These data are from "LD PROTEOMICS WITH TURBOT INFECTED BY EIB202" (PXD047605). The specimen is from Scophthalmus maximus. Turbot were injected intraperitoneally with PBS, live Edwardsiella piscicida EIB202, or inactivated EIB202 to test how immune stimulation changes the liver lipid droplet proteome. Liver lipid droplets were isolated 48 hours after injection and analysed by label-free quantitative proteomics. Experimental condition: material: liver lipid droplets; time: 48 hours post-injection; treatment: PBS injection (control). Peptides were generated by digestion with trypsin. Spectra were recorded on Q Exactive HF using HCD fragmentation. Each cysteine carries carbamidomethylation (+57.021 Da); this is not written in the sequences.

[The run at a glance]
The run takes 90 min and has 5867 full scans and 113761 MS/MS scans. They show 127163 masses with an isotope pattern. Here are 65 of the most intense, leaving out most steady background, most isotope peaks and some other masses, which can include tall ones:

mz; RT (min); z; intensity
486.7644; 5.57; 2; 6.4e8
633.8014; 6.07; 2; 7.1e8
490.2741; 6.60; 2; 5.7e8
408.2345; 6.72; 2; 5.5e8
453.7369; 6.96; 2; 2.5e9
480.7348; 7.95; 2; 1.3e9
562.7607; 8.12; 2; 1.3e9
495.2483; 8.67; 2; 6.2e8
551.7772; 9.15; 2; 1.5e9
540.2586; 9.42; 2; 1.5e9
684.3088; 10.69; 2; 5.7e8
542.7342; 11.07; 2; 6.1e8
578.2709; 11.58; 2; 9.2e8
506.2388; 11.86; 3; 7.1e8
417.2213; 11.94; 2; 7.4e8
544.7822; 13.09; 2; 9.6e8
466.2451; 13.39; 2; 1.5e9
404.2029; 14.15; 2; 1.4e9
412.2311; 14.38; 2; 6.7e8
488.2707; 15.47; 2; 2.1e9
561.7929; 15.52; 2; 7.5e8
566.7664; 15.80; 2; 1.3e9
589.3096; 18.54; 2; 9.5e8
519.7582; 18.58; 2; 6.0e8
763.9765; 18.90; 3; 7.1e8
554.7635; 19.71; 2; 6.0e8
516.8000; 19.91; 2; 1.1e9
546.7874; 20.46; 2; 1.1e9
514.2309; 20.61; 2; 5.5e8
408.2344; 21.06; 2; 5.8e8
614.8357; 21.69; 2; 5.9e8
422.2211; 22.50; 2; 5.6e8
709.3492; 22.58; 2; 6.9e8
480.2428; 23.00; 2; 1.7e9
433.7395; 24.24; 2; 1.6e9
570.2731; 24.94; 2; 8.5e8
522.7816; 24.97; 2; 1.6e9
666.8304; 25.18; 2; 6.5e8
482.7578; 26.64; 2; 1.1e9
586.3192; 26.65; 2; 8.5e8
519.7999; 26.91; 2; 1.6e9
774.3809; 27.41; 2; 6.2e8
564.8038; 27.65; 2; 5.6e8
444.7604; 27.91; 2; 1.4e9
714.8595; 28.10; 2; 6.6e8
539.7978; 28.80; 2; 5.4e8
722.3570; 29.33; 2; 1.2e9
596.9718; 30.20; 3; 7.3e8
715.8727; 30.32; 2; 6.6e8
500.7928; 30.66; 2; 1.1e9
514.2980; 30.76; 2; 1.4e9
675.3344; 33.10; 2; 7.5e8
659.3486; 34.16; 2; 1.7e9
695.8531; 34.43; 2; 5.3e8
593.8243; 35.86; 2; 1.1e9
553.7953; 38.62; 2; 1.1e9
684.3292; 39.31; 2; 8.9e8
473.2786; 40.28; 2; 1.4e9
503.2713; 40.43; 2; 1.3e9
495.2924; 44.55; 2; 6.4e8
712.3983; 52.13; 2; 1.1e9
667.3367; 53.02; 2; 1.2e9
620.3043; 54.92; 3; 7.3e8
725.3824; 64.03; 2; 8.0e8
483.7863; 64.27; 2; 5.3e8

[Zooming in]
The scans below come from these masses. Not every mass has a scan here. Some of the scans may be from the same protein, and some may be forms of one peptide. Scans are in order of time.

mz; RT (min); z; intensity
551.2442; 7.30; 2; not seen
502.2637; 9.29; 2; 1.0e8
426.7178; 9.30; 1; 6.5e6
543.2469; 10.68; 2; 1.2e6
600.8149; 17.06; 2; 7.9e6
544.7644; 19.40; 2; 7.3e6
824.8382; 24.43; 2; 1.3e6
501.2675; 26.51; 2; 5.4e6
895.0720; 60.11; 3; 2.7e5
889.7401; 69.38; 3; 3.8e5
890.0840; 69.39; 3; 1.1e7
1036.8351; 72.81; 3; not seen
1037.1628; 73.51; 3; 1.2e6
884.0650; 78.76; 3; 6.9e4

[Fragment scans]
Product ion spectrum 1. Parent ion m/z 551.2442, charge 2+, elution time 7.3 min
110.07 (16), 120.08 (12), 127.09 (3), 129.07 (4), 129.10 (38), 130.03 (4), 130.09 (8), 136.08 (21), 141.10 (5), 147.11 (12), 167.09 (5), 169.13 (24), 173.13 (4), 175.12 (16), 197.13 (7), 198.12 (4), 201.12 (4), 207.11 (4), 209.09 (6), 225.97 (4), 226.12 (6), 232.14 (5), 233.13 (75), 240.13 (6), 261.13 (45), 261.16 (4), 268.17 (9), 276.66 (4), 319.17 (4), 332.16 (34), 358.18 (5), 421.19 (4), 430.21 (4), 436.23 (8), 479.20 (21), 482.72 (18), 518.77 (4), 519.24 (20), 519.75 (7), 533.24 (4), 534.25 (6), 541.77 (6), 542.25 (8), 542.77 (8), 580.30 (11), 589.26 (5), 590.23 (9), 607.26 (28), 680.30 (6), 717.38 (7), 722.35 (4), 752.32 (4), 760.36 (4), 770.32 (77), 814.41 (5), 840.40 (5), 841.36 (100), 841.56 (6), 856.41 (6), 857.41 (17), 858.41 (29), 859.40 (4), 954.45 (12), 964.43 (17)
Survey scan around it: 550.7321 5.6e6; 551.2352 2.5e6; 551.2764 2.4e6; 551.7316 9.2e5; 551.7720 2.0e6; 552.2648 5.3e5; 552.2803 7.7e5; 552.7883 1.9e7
Top candidate: M[Oxidation]LAYQCSGR [secure, 99%]
Source protein: Phenazine biosynthesis-like domain-containing protein 1 (PBLD, A0A2U9BCN0)
Marked peaks:
m/z 841.36: y7
m/z 770.32: y6
m/z 233.13: a2
m/z 261.13: b2
m/z 332.16: b3
m/z 607.26: y5
m/z 136.08: imm(Y)
m/z 479.20: y4
m/z 519.24: parent-CH4SO²⁺
m/z 175.12: y1
m/z 954.45: y8
m/z 268.17: b3-CH4SO
m/z 590.23: y5-NH3
m/z 197.13: b2-CH4SO
m/z 589.26: y5-H2O
m/z 232.14: y2
m/z 319.17: y3
m/z 421.19: y7²⁺
m/z 752.32: y6-H2O

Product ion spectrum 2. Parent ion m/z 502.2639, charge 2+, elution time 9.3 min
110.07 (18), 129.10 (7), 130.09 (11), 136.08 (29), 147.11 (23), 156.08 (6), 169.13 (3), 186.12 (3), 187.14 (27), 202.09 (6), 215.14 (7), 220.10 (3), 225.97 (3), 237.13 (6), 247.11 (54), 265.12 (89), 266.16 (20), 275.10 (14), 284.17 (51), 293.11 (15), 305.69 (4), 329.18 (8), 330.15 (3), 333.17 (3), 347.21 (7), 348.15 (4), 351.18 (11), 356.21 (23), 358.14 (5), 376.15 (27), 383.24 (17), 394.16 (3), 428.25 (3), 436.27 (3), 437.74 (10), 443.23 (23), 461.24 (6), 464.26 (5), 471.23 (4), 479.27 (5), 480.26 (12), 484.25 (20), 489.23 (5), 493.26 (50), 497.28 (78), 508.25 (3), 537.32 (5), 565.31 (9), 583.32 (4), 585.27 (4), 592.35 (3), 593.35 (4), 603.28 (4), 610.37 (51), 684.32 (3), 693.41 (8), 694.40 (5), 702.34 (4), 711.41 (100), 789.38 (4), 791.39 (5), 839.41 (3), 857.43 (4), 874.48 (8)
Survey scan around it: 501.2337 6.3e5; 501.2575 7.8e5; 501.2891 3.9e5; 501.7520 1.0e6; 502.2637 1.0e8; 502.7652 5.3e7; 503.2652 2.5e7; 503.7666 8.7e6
Top candidate: EYTINVHK [secure, 99%]
Source protein: Large ribosomal subunit protein eL31 (SMAX5B_002424, A0A2U9AVY2)
Marked peaks:
m/z 711.41: y6
m/z 265.12: a2
m/z 497.28: y4
m/z 610.37: y5
m/z 284.17: y2
m/z 493.26: parent-H2O²⁺
m/z 136.08: imm(Y)
m/z 187.14: internal-TI-CO
m/z 376.15: b3-H2O
m/z 147.11: y1
m/z 356.21: y6²⁺
m/z 266.16: y2-H2O
m/z 110.07: imm(H)
m/z 383.24: y3
m/z 293.11: b2
m/z 275.10: b2-H2O
m/z 480.26: y4-NH3
m/z 130.09: y1-NH3
m/z 351.18: internal-NVH
m/z 437.74: y7²⁺
m/z 329.18: internal-TIN
m/z 874.48: y7
m/z 693.41: y6-H2O
m/z 215.14: internal-TI
m/z 347.21: y6-H2O²⁺
m/z 129.10: y1-H2O
m/z 237.13: internal-VH
m/z 489.23: b4-H2O
m/z 464.26: internal-INVH
m/z 479.27: y4-H2O
m/z 702.34: b6-H2O
m/z 305.69: y5²⁺
m/z 593.35: y5-NH3
m/z 603.28: b5-H2O
m/z 839.41: b7-H2O
m/z 394.16: b3
m/z 428.25: internal-TINV

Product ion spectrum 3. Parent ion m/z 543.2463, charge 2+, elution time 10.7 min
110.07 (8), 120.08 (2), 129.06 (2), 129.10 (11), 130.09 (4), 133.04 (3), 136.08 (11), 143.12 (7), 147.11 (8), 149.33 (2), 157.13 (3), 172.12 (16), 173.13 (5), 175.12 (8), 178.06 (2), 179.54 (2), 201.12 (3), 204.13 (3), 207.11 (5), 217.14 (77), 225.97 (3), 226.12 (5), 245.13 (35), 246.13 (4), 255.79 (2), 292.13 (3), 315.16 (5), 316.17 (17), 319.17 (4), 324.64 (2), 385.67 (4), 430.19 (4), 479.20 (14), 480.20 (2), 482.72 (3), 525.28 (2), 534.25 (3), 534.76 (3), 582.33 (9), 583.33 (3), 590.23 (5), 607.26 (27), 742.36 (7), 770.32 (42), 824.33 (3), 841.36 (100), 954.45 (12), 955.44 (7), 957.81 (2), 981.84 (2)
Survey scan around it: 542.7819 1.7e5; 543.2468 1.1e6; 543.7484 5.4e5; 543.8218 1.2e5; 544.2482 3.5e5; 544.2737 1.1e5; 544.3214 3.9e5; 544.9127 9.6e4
Relative to scan 1, this peptide measures about 16.00 Da lighter. Recurring here: that scan's y1, y3, y4, y5, y6, y7 and y8. Shifted by that mass: scan 1's b2 to 245.13, b3 to 316.17.
Top candidate: MLAYQCSGR [secure, 99%]
Source protein: Phenazine biosynthesis-like domain-containing protein 1 (PBLD, A0A2U9BCN0)
Marked peaks:
m/z 841.36: y7
m/z 217.14: a2
m/z 770.32: y6
m/z 245.13: b2
m/z 607.26: y5
m/z 316.17: b3
m/z 479.20: y4
m/z 954.45: y8
m/z 136.08: imm(Y)
m/z 175.12: y1
m/z 590.23: y5-NH3
m/z 385.67: y6²⁺
m/z 319.17: y3
m/z 133.04: imm(C(cam))
m/z 824.33: y7-NH3
m/z 292.13: internal-YQ

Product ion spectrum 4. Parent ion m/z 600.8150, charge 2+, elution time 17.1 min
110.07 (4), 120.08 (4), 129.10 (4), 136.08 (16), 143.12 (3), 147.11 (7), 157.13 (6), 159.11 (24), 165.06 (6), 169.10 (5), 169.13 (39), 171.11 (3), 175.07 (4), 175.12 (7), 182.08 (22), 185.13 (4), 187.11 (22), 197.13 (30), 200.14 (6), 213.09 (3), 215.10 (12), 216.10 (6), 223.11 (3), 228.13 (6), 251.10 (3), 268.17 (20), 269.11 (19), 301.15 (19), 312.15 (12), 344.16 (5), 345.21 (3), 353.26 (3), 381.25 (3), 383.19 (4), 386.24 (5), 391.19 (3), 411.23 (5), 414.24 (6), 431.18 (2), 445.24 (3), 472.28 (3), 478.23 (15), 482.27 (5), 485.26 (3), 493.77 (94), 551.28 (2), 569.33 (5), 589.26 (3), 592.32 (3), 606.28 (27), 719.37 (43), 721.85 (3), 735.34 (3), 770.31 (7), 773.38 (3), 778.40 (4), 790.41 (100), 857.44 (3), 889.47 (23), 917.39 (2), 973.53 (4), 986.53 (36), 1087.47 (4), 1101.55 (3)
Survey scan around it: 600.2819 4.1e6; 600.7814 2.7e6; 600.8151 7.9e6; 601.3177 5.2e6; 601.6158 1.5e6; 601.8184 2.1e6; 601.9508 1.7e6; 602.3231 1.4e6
Top candidate: VDPVALQSSER [secure, 99%]
Source protein: Phenazine biosynthesis-like domain-containing protein 1 (PBLD, A0A2U9BCN0)
Marked peaks:
m/z 790.41: y7
m/z 493.77: y9²⁺
m/z 719.37: y6
m/z 169.13: internal-PV-CO
m/z 986.53: y9
m/z 197.13: internal-PV
m/z 606.28: y5
m/z 889.47: y8
m/z 187.11: a2
m/z 268.17: internal-PVA
m/z 478.23: y4
m/z 215.10: b2
m/z 312.15: b3
m/z 175.12: y1
m/z 216.10: internal-QS
m/z 157.13: internal-AL-CO
m/z 482.27: b5
m/z 411.23: b4
m/z 175.07: internal-SS
m/z 185.13: internal-AL
m/z 383.19: internal-DPVA
m/z 391.19: y3
m/z 171.11: internal-VA
m/z 381.25: internal-PVAL
m/z 1101.55: y10
m/z 589.26: y5-NH3
m/z 773.38: y7-NH3
m/z 485.26: y9-NH3²⁺
m/z 213.09: internal-DP
m/z 143.12: internal-VA-CO
m/z 445.24: y8²⁺
m/z 551.28: y10²⁺

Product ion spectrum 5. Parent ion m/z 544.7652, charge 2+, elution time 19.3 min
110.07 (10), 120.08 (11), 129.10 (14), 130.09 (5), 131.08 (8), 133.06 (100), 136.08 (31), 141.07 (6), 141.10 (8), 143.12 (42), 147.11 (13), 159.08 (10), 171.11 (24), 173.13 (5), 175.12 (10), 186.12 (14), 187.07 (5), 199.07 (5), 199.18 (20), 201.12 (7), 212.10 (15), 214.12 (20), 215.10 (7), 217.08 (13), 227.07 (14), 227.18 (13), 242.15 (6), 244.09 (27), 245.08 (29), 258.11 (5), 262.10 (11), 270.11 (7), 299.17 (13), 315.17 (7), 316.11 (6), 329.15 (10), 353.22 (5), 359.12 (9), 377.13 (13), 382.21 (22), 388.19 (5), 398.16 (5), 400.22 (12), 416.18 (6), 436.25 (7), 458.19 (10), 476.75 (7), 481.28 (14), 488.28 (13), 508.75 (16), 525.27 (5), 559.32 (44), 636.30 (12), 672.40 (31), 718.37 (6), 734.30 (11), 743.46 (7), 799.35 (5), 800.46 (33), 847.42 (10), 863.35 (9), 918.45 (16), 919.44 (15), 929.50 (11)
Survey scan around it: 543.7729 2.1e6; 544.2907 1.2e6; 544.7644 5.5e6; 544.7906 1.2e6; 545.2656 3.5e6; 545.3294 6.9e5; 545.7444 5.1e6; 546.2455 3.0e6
Top candidate: GLQTVNVDEN [secure, 99%]
Source protein: Large ribosomal subunit protein eL31 (SMAX5B_002424, A0A2U9AVY2)
Marked peaks:
m/z 133.06: y1
m/z 143.12: a2
m/z 245.08: y2-NH3
m/z 244.09: y2-H2O
m/z 171.11: b2
m/z 382.21: b4-H2O
m/z 481.28: b5-H2O
m/z 377.13: y3
m/z 299.17: b3
m/z 400.22: b4
m/z 262.10: y2
m/z 458.19: y4-H2O
m/z 329.15: internal-NVD
m/z 359.12: y3-H2O
m/z 315.17: internal-TVN
Looks chimeric with: ASEGAIAAIER, charge 2, m/z 544.29; its peaks: b2 159.08, y1 175.12, b5 416.18, y4 488.28, y5 559.32, y6 672.40, y8 800.46, y9 929.50

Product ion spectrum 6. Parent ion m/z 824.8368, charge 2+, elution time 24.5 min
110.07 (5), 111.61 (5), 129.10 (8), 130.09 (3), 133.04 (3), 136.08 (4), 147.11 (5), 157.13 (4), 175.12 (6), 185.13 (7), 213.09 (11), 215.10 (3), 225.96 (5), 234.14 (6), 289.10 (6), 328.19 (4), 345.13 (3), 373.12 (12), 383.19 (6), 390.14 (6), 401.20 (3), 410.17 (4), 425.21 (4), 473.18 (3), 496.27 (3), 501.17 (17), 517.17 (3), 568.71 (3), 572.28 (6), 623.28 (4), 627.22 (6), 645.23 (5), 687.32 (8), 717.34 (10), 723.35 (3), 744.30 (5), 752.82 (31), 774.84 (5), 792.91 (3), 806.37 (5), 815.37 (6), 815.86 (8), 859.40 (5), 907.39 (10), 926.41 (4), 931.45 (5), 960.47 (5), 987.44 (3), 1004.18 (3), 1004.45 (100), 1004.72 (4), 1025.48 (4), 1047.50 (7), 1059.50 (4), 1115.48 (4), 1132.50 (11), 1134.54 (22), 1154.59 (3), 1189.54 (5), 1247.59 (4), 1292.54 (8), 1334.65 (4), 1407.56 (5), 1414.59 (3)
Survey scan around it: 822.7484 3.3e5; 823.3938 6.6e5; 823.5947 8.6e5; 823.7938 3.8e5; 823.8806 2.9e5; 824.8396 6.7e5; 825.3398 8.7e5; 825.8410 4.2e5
Top candidate: GSPDCQPGYDFYSR [secure, 99%]
Source protein: Phenazine biosynthesis-like domain-containing protein 1 (PBLD, A0A2U9BCN0)
Marked peaks:
m/z 1004.45: y8
m/z 752.82: y12²⁺
m/z 501.17: internal-PDCQ
m/z 373.12: internal-PDC
m/z 213.09: internal-PD
m/z 1132.50: y9
m/z 907.39: y7
m/z 687.32: y5
m/z 1292.54: y10
m/z 289.10: internal-CQ
m/z 627.22: b6-H2O
m/z 175.12: y1
m/z 572.28: y4
m/z 645.23: b6
m/z 1407.56: y11
m/z 744.30: y12-NH3²⁺
m/z 425.21: y3
m/z 1115.48: y9-NH3
m/z 136.08: imm(Y)
m/z 517.17: b5
m/z 133.04: imm(C(cam))

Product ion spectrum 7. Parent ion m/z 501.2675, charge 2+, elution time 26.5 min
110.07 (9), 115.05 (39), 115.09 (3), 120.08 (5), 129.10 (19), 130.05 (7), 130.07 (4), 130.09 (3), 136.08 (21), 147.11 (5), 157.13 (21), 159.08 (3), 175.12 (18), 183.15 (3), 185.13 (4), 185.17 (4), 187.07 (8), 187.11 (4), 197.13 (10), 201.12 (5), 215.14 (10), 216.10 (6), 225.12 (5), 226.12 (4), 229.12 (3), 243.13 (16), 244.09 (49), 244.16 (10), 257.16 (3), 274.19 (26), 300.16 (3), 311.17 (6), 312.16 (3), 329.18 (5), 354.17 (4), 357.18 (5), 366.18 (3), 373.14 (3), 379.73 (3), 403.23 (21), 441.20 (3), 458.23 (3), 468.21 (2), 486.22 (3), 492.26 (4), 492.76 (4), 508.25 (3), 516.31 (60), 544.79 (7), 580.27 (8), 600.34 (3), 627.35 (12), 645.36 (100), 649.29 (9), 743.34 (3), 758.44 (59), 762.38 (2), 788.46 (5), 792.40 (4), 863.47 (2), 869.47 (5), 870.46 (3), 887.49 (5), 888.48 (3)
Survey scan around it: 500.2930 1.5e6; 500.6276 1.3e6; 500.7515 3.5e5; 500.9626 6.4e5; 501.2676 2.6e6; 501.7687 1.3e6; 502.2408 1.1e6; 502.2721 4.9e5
Top candidate: GGELELEVR [secure, 99%]
Source protein: Phenazine biosynthesis-like domain-containing protein 1 (PBLD, A0A2U9BCN0)
Marked peaks:
m/z 645.36: y5
m/z 516.31: y4
m/z 758.44: y6
m/z 244.09: b3
m/z 115.05: b2
m/z 274.19: y2
m/z 403.23: y3
m/z 175.12: y1
m/z 243.13: internal-EL
m/z 627.35: y5-H2O
m/z 215.14: internal-EL-CO
m/z 187.07: internal-GE
m/z 216.10: a3
m/z 357.18: b4
m/z 201.12: internal-EV-CO
m/z 225.12: internal-EL-H2O
m/z 869.47: y7-H2O
m/z 887.49: y7
m/z 329.18: a4
m/z 492.76: parent-H2O²⁺ 13C
m/z 492.26: parent-H2O²⁺
m/z 486.22: b5
m/z 257.16: y2-NH3
m/z 870.46: y7-NH3
m/z 159.08: internal-GE-CO
m/z 458.23: a5
m/z 300.16: internal-GEL
m/z 229.12: internal-EV
m/z 379.73: y6²⁺
m/z 468.21: b5-H2O

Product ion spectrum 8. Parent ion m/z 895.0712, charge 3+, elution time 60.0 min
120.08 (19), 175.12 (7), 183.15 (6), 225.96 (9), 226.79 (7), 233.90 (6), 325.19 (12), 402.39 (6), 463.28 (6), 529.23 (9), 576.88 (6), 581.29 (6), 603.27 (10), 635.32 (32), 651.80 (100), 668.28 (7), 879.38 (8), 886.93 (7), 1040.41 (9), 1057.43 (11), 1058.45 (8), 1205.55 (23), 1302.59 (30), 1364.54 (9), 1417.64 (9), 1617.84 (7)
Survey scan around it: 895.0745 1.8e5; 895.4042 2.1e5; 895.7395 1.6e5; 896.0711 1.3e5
Top candidate: QGEGYIM[Oxidation]DFPLNPPTQEDPSEFR [probable, 90%]
Source protein: Phenazine biosynthesis-like domain-containing protein 1 (PBLD, A0A2U9BCN0)
Marked peaks:
m/z 651.80: y11²⁺
m/z 635.32: y5
m/z 1302.59: y11
m/z 1205.55: y10
m/z 120.08: imm(F)
m/z 325.19: internal-PLN
m/z 1057.43: b9
m/z 603.27: y10²⁺
m/z 1040.41: b9-NH3
m/z 879.38: y7
m/z 175.12: y1

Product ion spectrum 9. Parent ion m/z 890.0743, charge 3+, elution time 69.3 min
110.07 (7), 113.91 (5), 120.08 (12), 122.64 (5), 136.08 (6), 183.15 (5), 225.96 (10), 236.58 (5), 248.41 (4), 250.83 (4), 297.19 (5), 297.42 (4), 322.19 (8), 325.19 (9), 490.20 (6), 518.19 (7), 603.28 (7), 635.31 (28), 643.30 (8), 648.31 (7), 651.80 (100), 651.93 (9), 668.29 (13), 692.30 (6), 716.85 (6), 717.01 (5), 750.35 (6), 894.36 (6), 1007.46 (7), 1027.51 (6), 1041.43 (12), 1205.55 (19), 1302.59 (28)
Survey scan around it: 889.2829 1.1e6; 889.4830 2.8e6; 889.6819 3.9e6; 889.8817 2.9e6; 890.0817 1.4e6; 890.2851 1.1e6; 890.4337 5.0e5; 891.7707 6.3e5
Top candidate: QGEGYIMDFPLNPPTQEDPSEFR with an M+1 precursor [probable, 85%]; or other [outside chance, 15%]
Source protein: Phenazine biosynthesis-like domain-containing protein 1 (PBLD, A0A2U9BCN0)
Marked peaks:
m/z 651.80: y11²⁺
m/z 1302.59: y11
m/z 635.31: y5
m/z 1205.55: y10
m/z 668.29: internal-PPTQED
m/z 1041.43: b9
m/z 120.08: imm(F)
m/z 325.19: internal-PLN
m/z 322.19: y2
m/z 643.30: y11-NH3²⁺
m/z 518.19: b5-NH3
m/z 603.28: y10²⁺
m/z 750.35: y6
m/z 894.36: b8
m/z 136.08: imm(Y)

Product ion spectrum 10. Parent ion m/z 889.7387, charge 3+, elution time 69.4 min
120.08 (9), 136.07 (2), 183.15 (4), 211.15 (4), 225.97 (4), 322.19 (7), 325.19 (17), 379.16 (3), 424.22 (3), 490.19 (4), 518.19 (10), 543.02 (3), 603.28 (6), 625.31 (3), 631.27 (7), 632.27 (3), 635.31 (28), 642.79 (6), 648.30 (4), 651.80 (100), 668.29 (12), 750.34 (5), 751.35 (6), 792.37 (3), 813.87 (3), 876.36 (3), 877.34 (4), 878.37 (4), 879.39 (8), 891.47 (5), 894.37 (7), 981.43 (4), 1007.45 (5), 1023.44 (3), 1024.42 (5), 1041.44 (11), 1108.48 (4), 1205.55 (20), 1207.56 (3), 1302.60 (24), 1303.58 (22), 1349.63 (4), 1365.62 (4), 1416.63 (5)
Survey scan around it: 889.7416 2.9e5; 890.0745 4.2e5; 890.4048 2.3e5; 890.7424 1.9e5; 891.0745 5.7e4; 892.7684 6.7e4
Compared with scan 8, this peptide measures about 16.00 Da lighter. Recurring here: that scan's y5, y7, y10, y10²⁺, y11 and y11²⁺. Moved by the same mass: that scan's b9 to 1041.44.
Top candidate: QGEGYIMDFPLNPPTQEDPSEFR [secure, 99%]
Source protein: Phenazine biosynthesis-like domain-containing protein 1 (PBLD, A0A2U9BCN0)
Marked peaks:
m/z 651.80: y11²⁺
m/z 635.31: y5
m/z 1302.60: y11
m/z 1205.55: y10
m/z 325.19: internal-PLN
m/z 668.29: internal-PPTQED
m/z 1041.44: b9
m/z 518.19: b5-NH3
m/z 120.08: imm(F)
m/z 879.39: y7
m/z 894.37: b8
m/z 631.27: b6-NH3
m/z 322.19: y2
m/z 603.28: y10²⁺
m/z 642.79: y11-H2O²⁺
m/z 1416.63: y12
m/z 1007.45: y8
m/z 1024.42: b9-NH3
m/z 750.34: y6
m/z 183.15: internal-PL-CO
m/z 877.34: b8-NH3
m/z 648.30: b6
m/z 1108.48: y9
m/z 1365.62: b12
m/z 211.15: internal-PL
m/z 876.36: b8-H2O
m/z 1023.44: b9-H2O
m/z 424.22: internal-PPTQ
m/z 136.07: imm(Y)

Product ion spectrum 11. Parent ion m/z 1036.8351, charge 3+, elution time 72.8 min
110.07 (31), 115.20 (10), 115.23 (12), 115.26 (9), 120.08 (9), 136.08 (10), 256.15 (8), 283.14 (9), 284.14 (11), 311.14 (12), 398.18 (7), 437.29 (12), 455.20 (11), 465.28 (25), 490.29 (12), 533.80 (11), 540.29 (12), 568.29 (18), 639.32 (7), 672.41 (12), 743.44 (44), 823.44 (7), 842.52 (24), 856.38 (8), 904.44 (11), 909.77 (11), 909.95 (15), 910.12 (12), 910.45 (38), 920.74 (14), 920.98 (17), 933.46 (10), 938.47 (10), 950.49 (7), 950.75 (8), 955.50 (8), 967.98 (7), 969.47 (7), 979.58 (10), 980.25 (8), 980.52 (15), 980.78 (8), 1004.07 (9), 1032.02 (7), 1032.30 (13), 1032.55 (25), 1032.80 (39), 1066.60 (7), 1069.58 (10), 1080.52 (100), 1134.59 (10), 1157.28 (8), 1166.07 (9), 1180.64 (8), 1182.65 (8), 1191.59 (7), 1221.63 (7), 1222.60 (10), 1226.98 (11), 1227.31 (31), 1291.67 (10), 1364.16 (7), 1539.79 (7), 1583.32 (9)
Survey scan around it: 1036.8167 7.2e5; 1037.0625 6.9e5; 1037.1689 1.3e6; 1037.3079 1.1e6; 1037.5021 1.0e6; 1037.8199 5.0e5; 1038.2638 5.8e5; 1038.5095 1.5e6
Top candidate: YFAPWNGIPEDPVTGSAHTVLGSYWSEK [probable, 90%]
Source protein: Phenazine biosynthesis-like domain-containing protein 1 (PBLD, A0A2U9BCN0)
Marked peaks:
m/z 1080.52: y20²⁺
m/z 110.07: imm(H)
m/z 568.29: internal-PWNGI
m/z 909.95: y17²⁺
m/z 311.14: b2
m/z 909.77: y25³⁺
m/z 455.20: internal-PWNG
m/z 136.08: imm(Y)
m/z 1222.60: y23²⁺
m/z 283.14: a2
m/z 120.08: imm(F)
m/z 856.38: y7
m/z 398.18: internal-PWN
m/z 1364.16: y25²⁺
m/z 969.47: y8

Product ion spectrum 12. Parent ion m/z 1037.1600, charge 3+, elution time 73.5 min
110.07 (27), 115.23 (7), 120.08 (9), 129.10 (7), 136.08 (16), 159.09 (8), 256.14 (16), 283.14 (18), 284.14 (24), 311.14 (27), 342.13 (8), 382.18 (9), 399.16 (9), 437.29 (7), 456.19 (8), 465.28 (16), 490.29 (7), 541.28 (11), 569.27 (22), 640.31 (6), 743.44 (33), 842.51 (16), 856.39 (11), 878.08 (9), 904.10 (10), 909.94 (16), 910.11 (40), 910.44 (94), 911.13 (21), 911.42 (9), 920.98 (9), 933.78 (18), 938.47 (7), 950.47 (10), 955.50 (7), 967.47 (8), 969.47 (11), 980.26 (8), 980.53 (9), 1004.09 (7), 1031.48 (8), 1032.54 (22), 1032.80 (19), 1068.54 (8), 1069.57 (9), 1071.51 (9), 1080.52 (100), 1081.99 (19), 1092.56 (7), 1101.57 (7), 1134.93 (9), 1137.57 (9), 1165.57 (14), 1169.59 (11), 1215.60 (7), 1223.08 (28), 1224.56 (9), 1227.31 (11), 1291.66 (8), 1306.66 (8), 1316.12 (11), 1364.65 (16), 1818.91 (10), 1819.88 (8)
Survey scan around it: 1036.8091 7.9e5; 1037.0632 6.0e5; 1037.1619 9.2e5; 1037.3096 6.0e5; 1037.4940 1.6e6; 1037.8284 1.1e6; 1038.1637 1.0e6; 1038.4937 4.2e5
Compared with scan 11, the neutral mass is about 0.97 Da heavier. Recurring here: scan 11's b2, y7, y8 and y20²⁺. Shifted by that mass, divided by the ion's charge: that scan's y23²⁺ to 1223.08, y25²⁺ to 1364.65, y25³⁺ to 910.11.
Top candidate: YFAPWN[Deamidated]GIPEDPVTGSAHTVLGSYWSEK [probable, 90%]
Source protein: Phenazine biosynthesis-like domain-containing protein 1 (PBLD, A0A2U9BCN0)
Marked peaks:
m/z 1080.52: y20²⁺
m/z 910.44: y25³⁺ 13C
m/z 910.11: y25³⁺
m/z 1223.08: y23²⁺
m/z 311.14: b2
m/z 110.07: imm(H)
m/z 569.27: internal-PWN[Deamidated]GI
m/z 933.78: y26³⁺
m/z 283.14: a2
m/z 1364.65: y25²⁺
m/z 136.08: imm(Y)
m/z 1165.57: y22²⁺
m/z 969.47: y8
m/z 1169.59: y10
m/z 1316.12: y24²⁺
m/z 856.39: y7
m/z 1818.91: y17
m/z 382.18: b3
m/z 1071.51: y20-H2O²⁺
m/z 120.08: imm(F)
m/z 1306.66: y11
m/z 456.19: internal-PWN[Deamidated]G
m/z 342.13: internal-PED
m/z 159.09: imm(W)
m/z 967.47: y18²⁺
m/z 1031.48: parent-NH3³⁺
m/z 1068.54: y9
m/z 129.10: y1-H2O

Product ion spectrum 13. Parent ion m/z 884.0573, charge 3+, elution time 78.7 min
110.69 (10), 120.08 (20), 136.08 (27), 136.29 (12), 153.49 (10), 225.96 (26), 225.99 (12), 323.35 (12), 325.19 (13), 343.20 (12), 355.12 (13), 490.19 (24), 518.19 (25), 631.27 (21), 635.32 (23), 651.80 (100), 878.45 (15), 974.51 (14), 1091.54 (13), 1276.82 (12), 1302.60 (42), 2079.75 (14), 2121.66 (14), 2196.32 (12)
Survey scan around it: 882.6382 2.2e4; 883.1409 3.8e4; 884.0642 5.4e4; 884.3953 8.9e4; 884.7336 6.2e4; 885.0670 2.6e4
Against scan 10, the neutral mass is about 17.04 Da lighter. Recurring here: that scan's y5, y11 and y11²⁺. Shifted by that mass: that scan's b6 to 631.27.
Top candidate: [Gln->pyro-Glu]-QGEGYIMDFPLNPPTQEDPSEFR [uncertain, 60%]; or other [uncertain, 40%]
Source protein: Phenazine biosynthesis-like domain-containing protein 1 (PBLD, A0A2U9BCN0), if the peptide is right
Marked peaks:
m/z 651.80: y11²⁺
m/z 1302.60: y11
m/z 136.08: imm(Y)
m/z 518.19: b5
m/z 490.19: a5
m/z 635.32: y5
m/z 631.27: b6
m/z 120.08: imm(F)
m/z 325.19: internal-PLN
m/z 355.12: b4

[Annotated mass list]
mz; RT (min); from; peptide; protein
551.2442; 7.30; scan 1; M[Oxidation]LAYQCSGR; PBLD
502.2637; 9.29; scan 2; EYTINVHK; Large ribosomal subunit protein eL31 (A0A2U9AVY2)
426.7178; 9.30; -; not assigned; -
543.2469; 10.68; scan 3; MLAYQCSGR; PBLD
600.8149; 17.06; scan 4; VDPVALQSSER; PBLD
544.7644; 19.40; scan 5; GLQTVNVDEN; Large ribosomal subunit protein eL31 (A0A2U9AVY2)
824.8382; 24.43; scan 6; GSPDCQPGYDFYSR; PBLD
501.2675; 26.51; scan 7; GGELELEVR; PBLD
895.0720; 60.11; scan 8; QGEGYIM[Oxidation]DFPLNPPTQEDPSEFR; PBLD
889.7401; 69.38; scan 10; QGEGYIMDFPLNPPTQEDPSEFR; PBLD
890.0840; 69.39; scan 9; QGEGYIMDFPLNPPTQEDPSEFR with an M+1 precursor; PBLD
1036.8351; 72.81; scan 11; YFAPWNGIPEDPVTGSAHTVLGSYWSEK; PBLD
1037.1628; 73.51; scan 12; YFAPWN[Deamidated]GIPEDPVTGSAHTVLGSYWSEK; PBLD
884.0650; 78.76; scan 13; [Gln->pyro-Glu]-QGEGYIMDFPLNPPTQEDPSEFR (uncertain); PBLD, if the peptide is right

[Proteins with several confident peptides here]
- Scans 1, 3, 4, 6, 7, 8, 9, 10, 11 and 12: 6 peptides of Phenazine biosynthesis-like domain-containing protein 1 (PBLD, A0A2U9BCN0). These scans cover residues 116-138, 180-190, 203-244 and 250-267 of its 288 residues. Scan 13 may belong here too.
- Scans 2 and 5: 2 peptides of Large ribosomal subunit protein eL31 (SMAX5B_002424, A0A2U9AVY2). These scans cover residues 1772-1779 and 1864-1873 of its 1873 residues.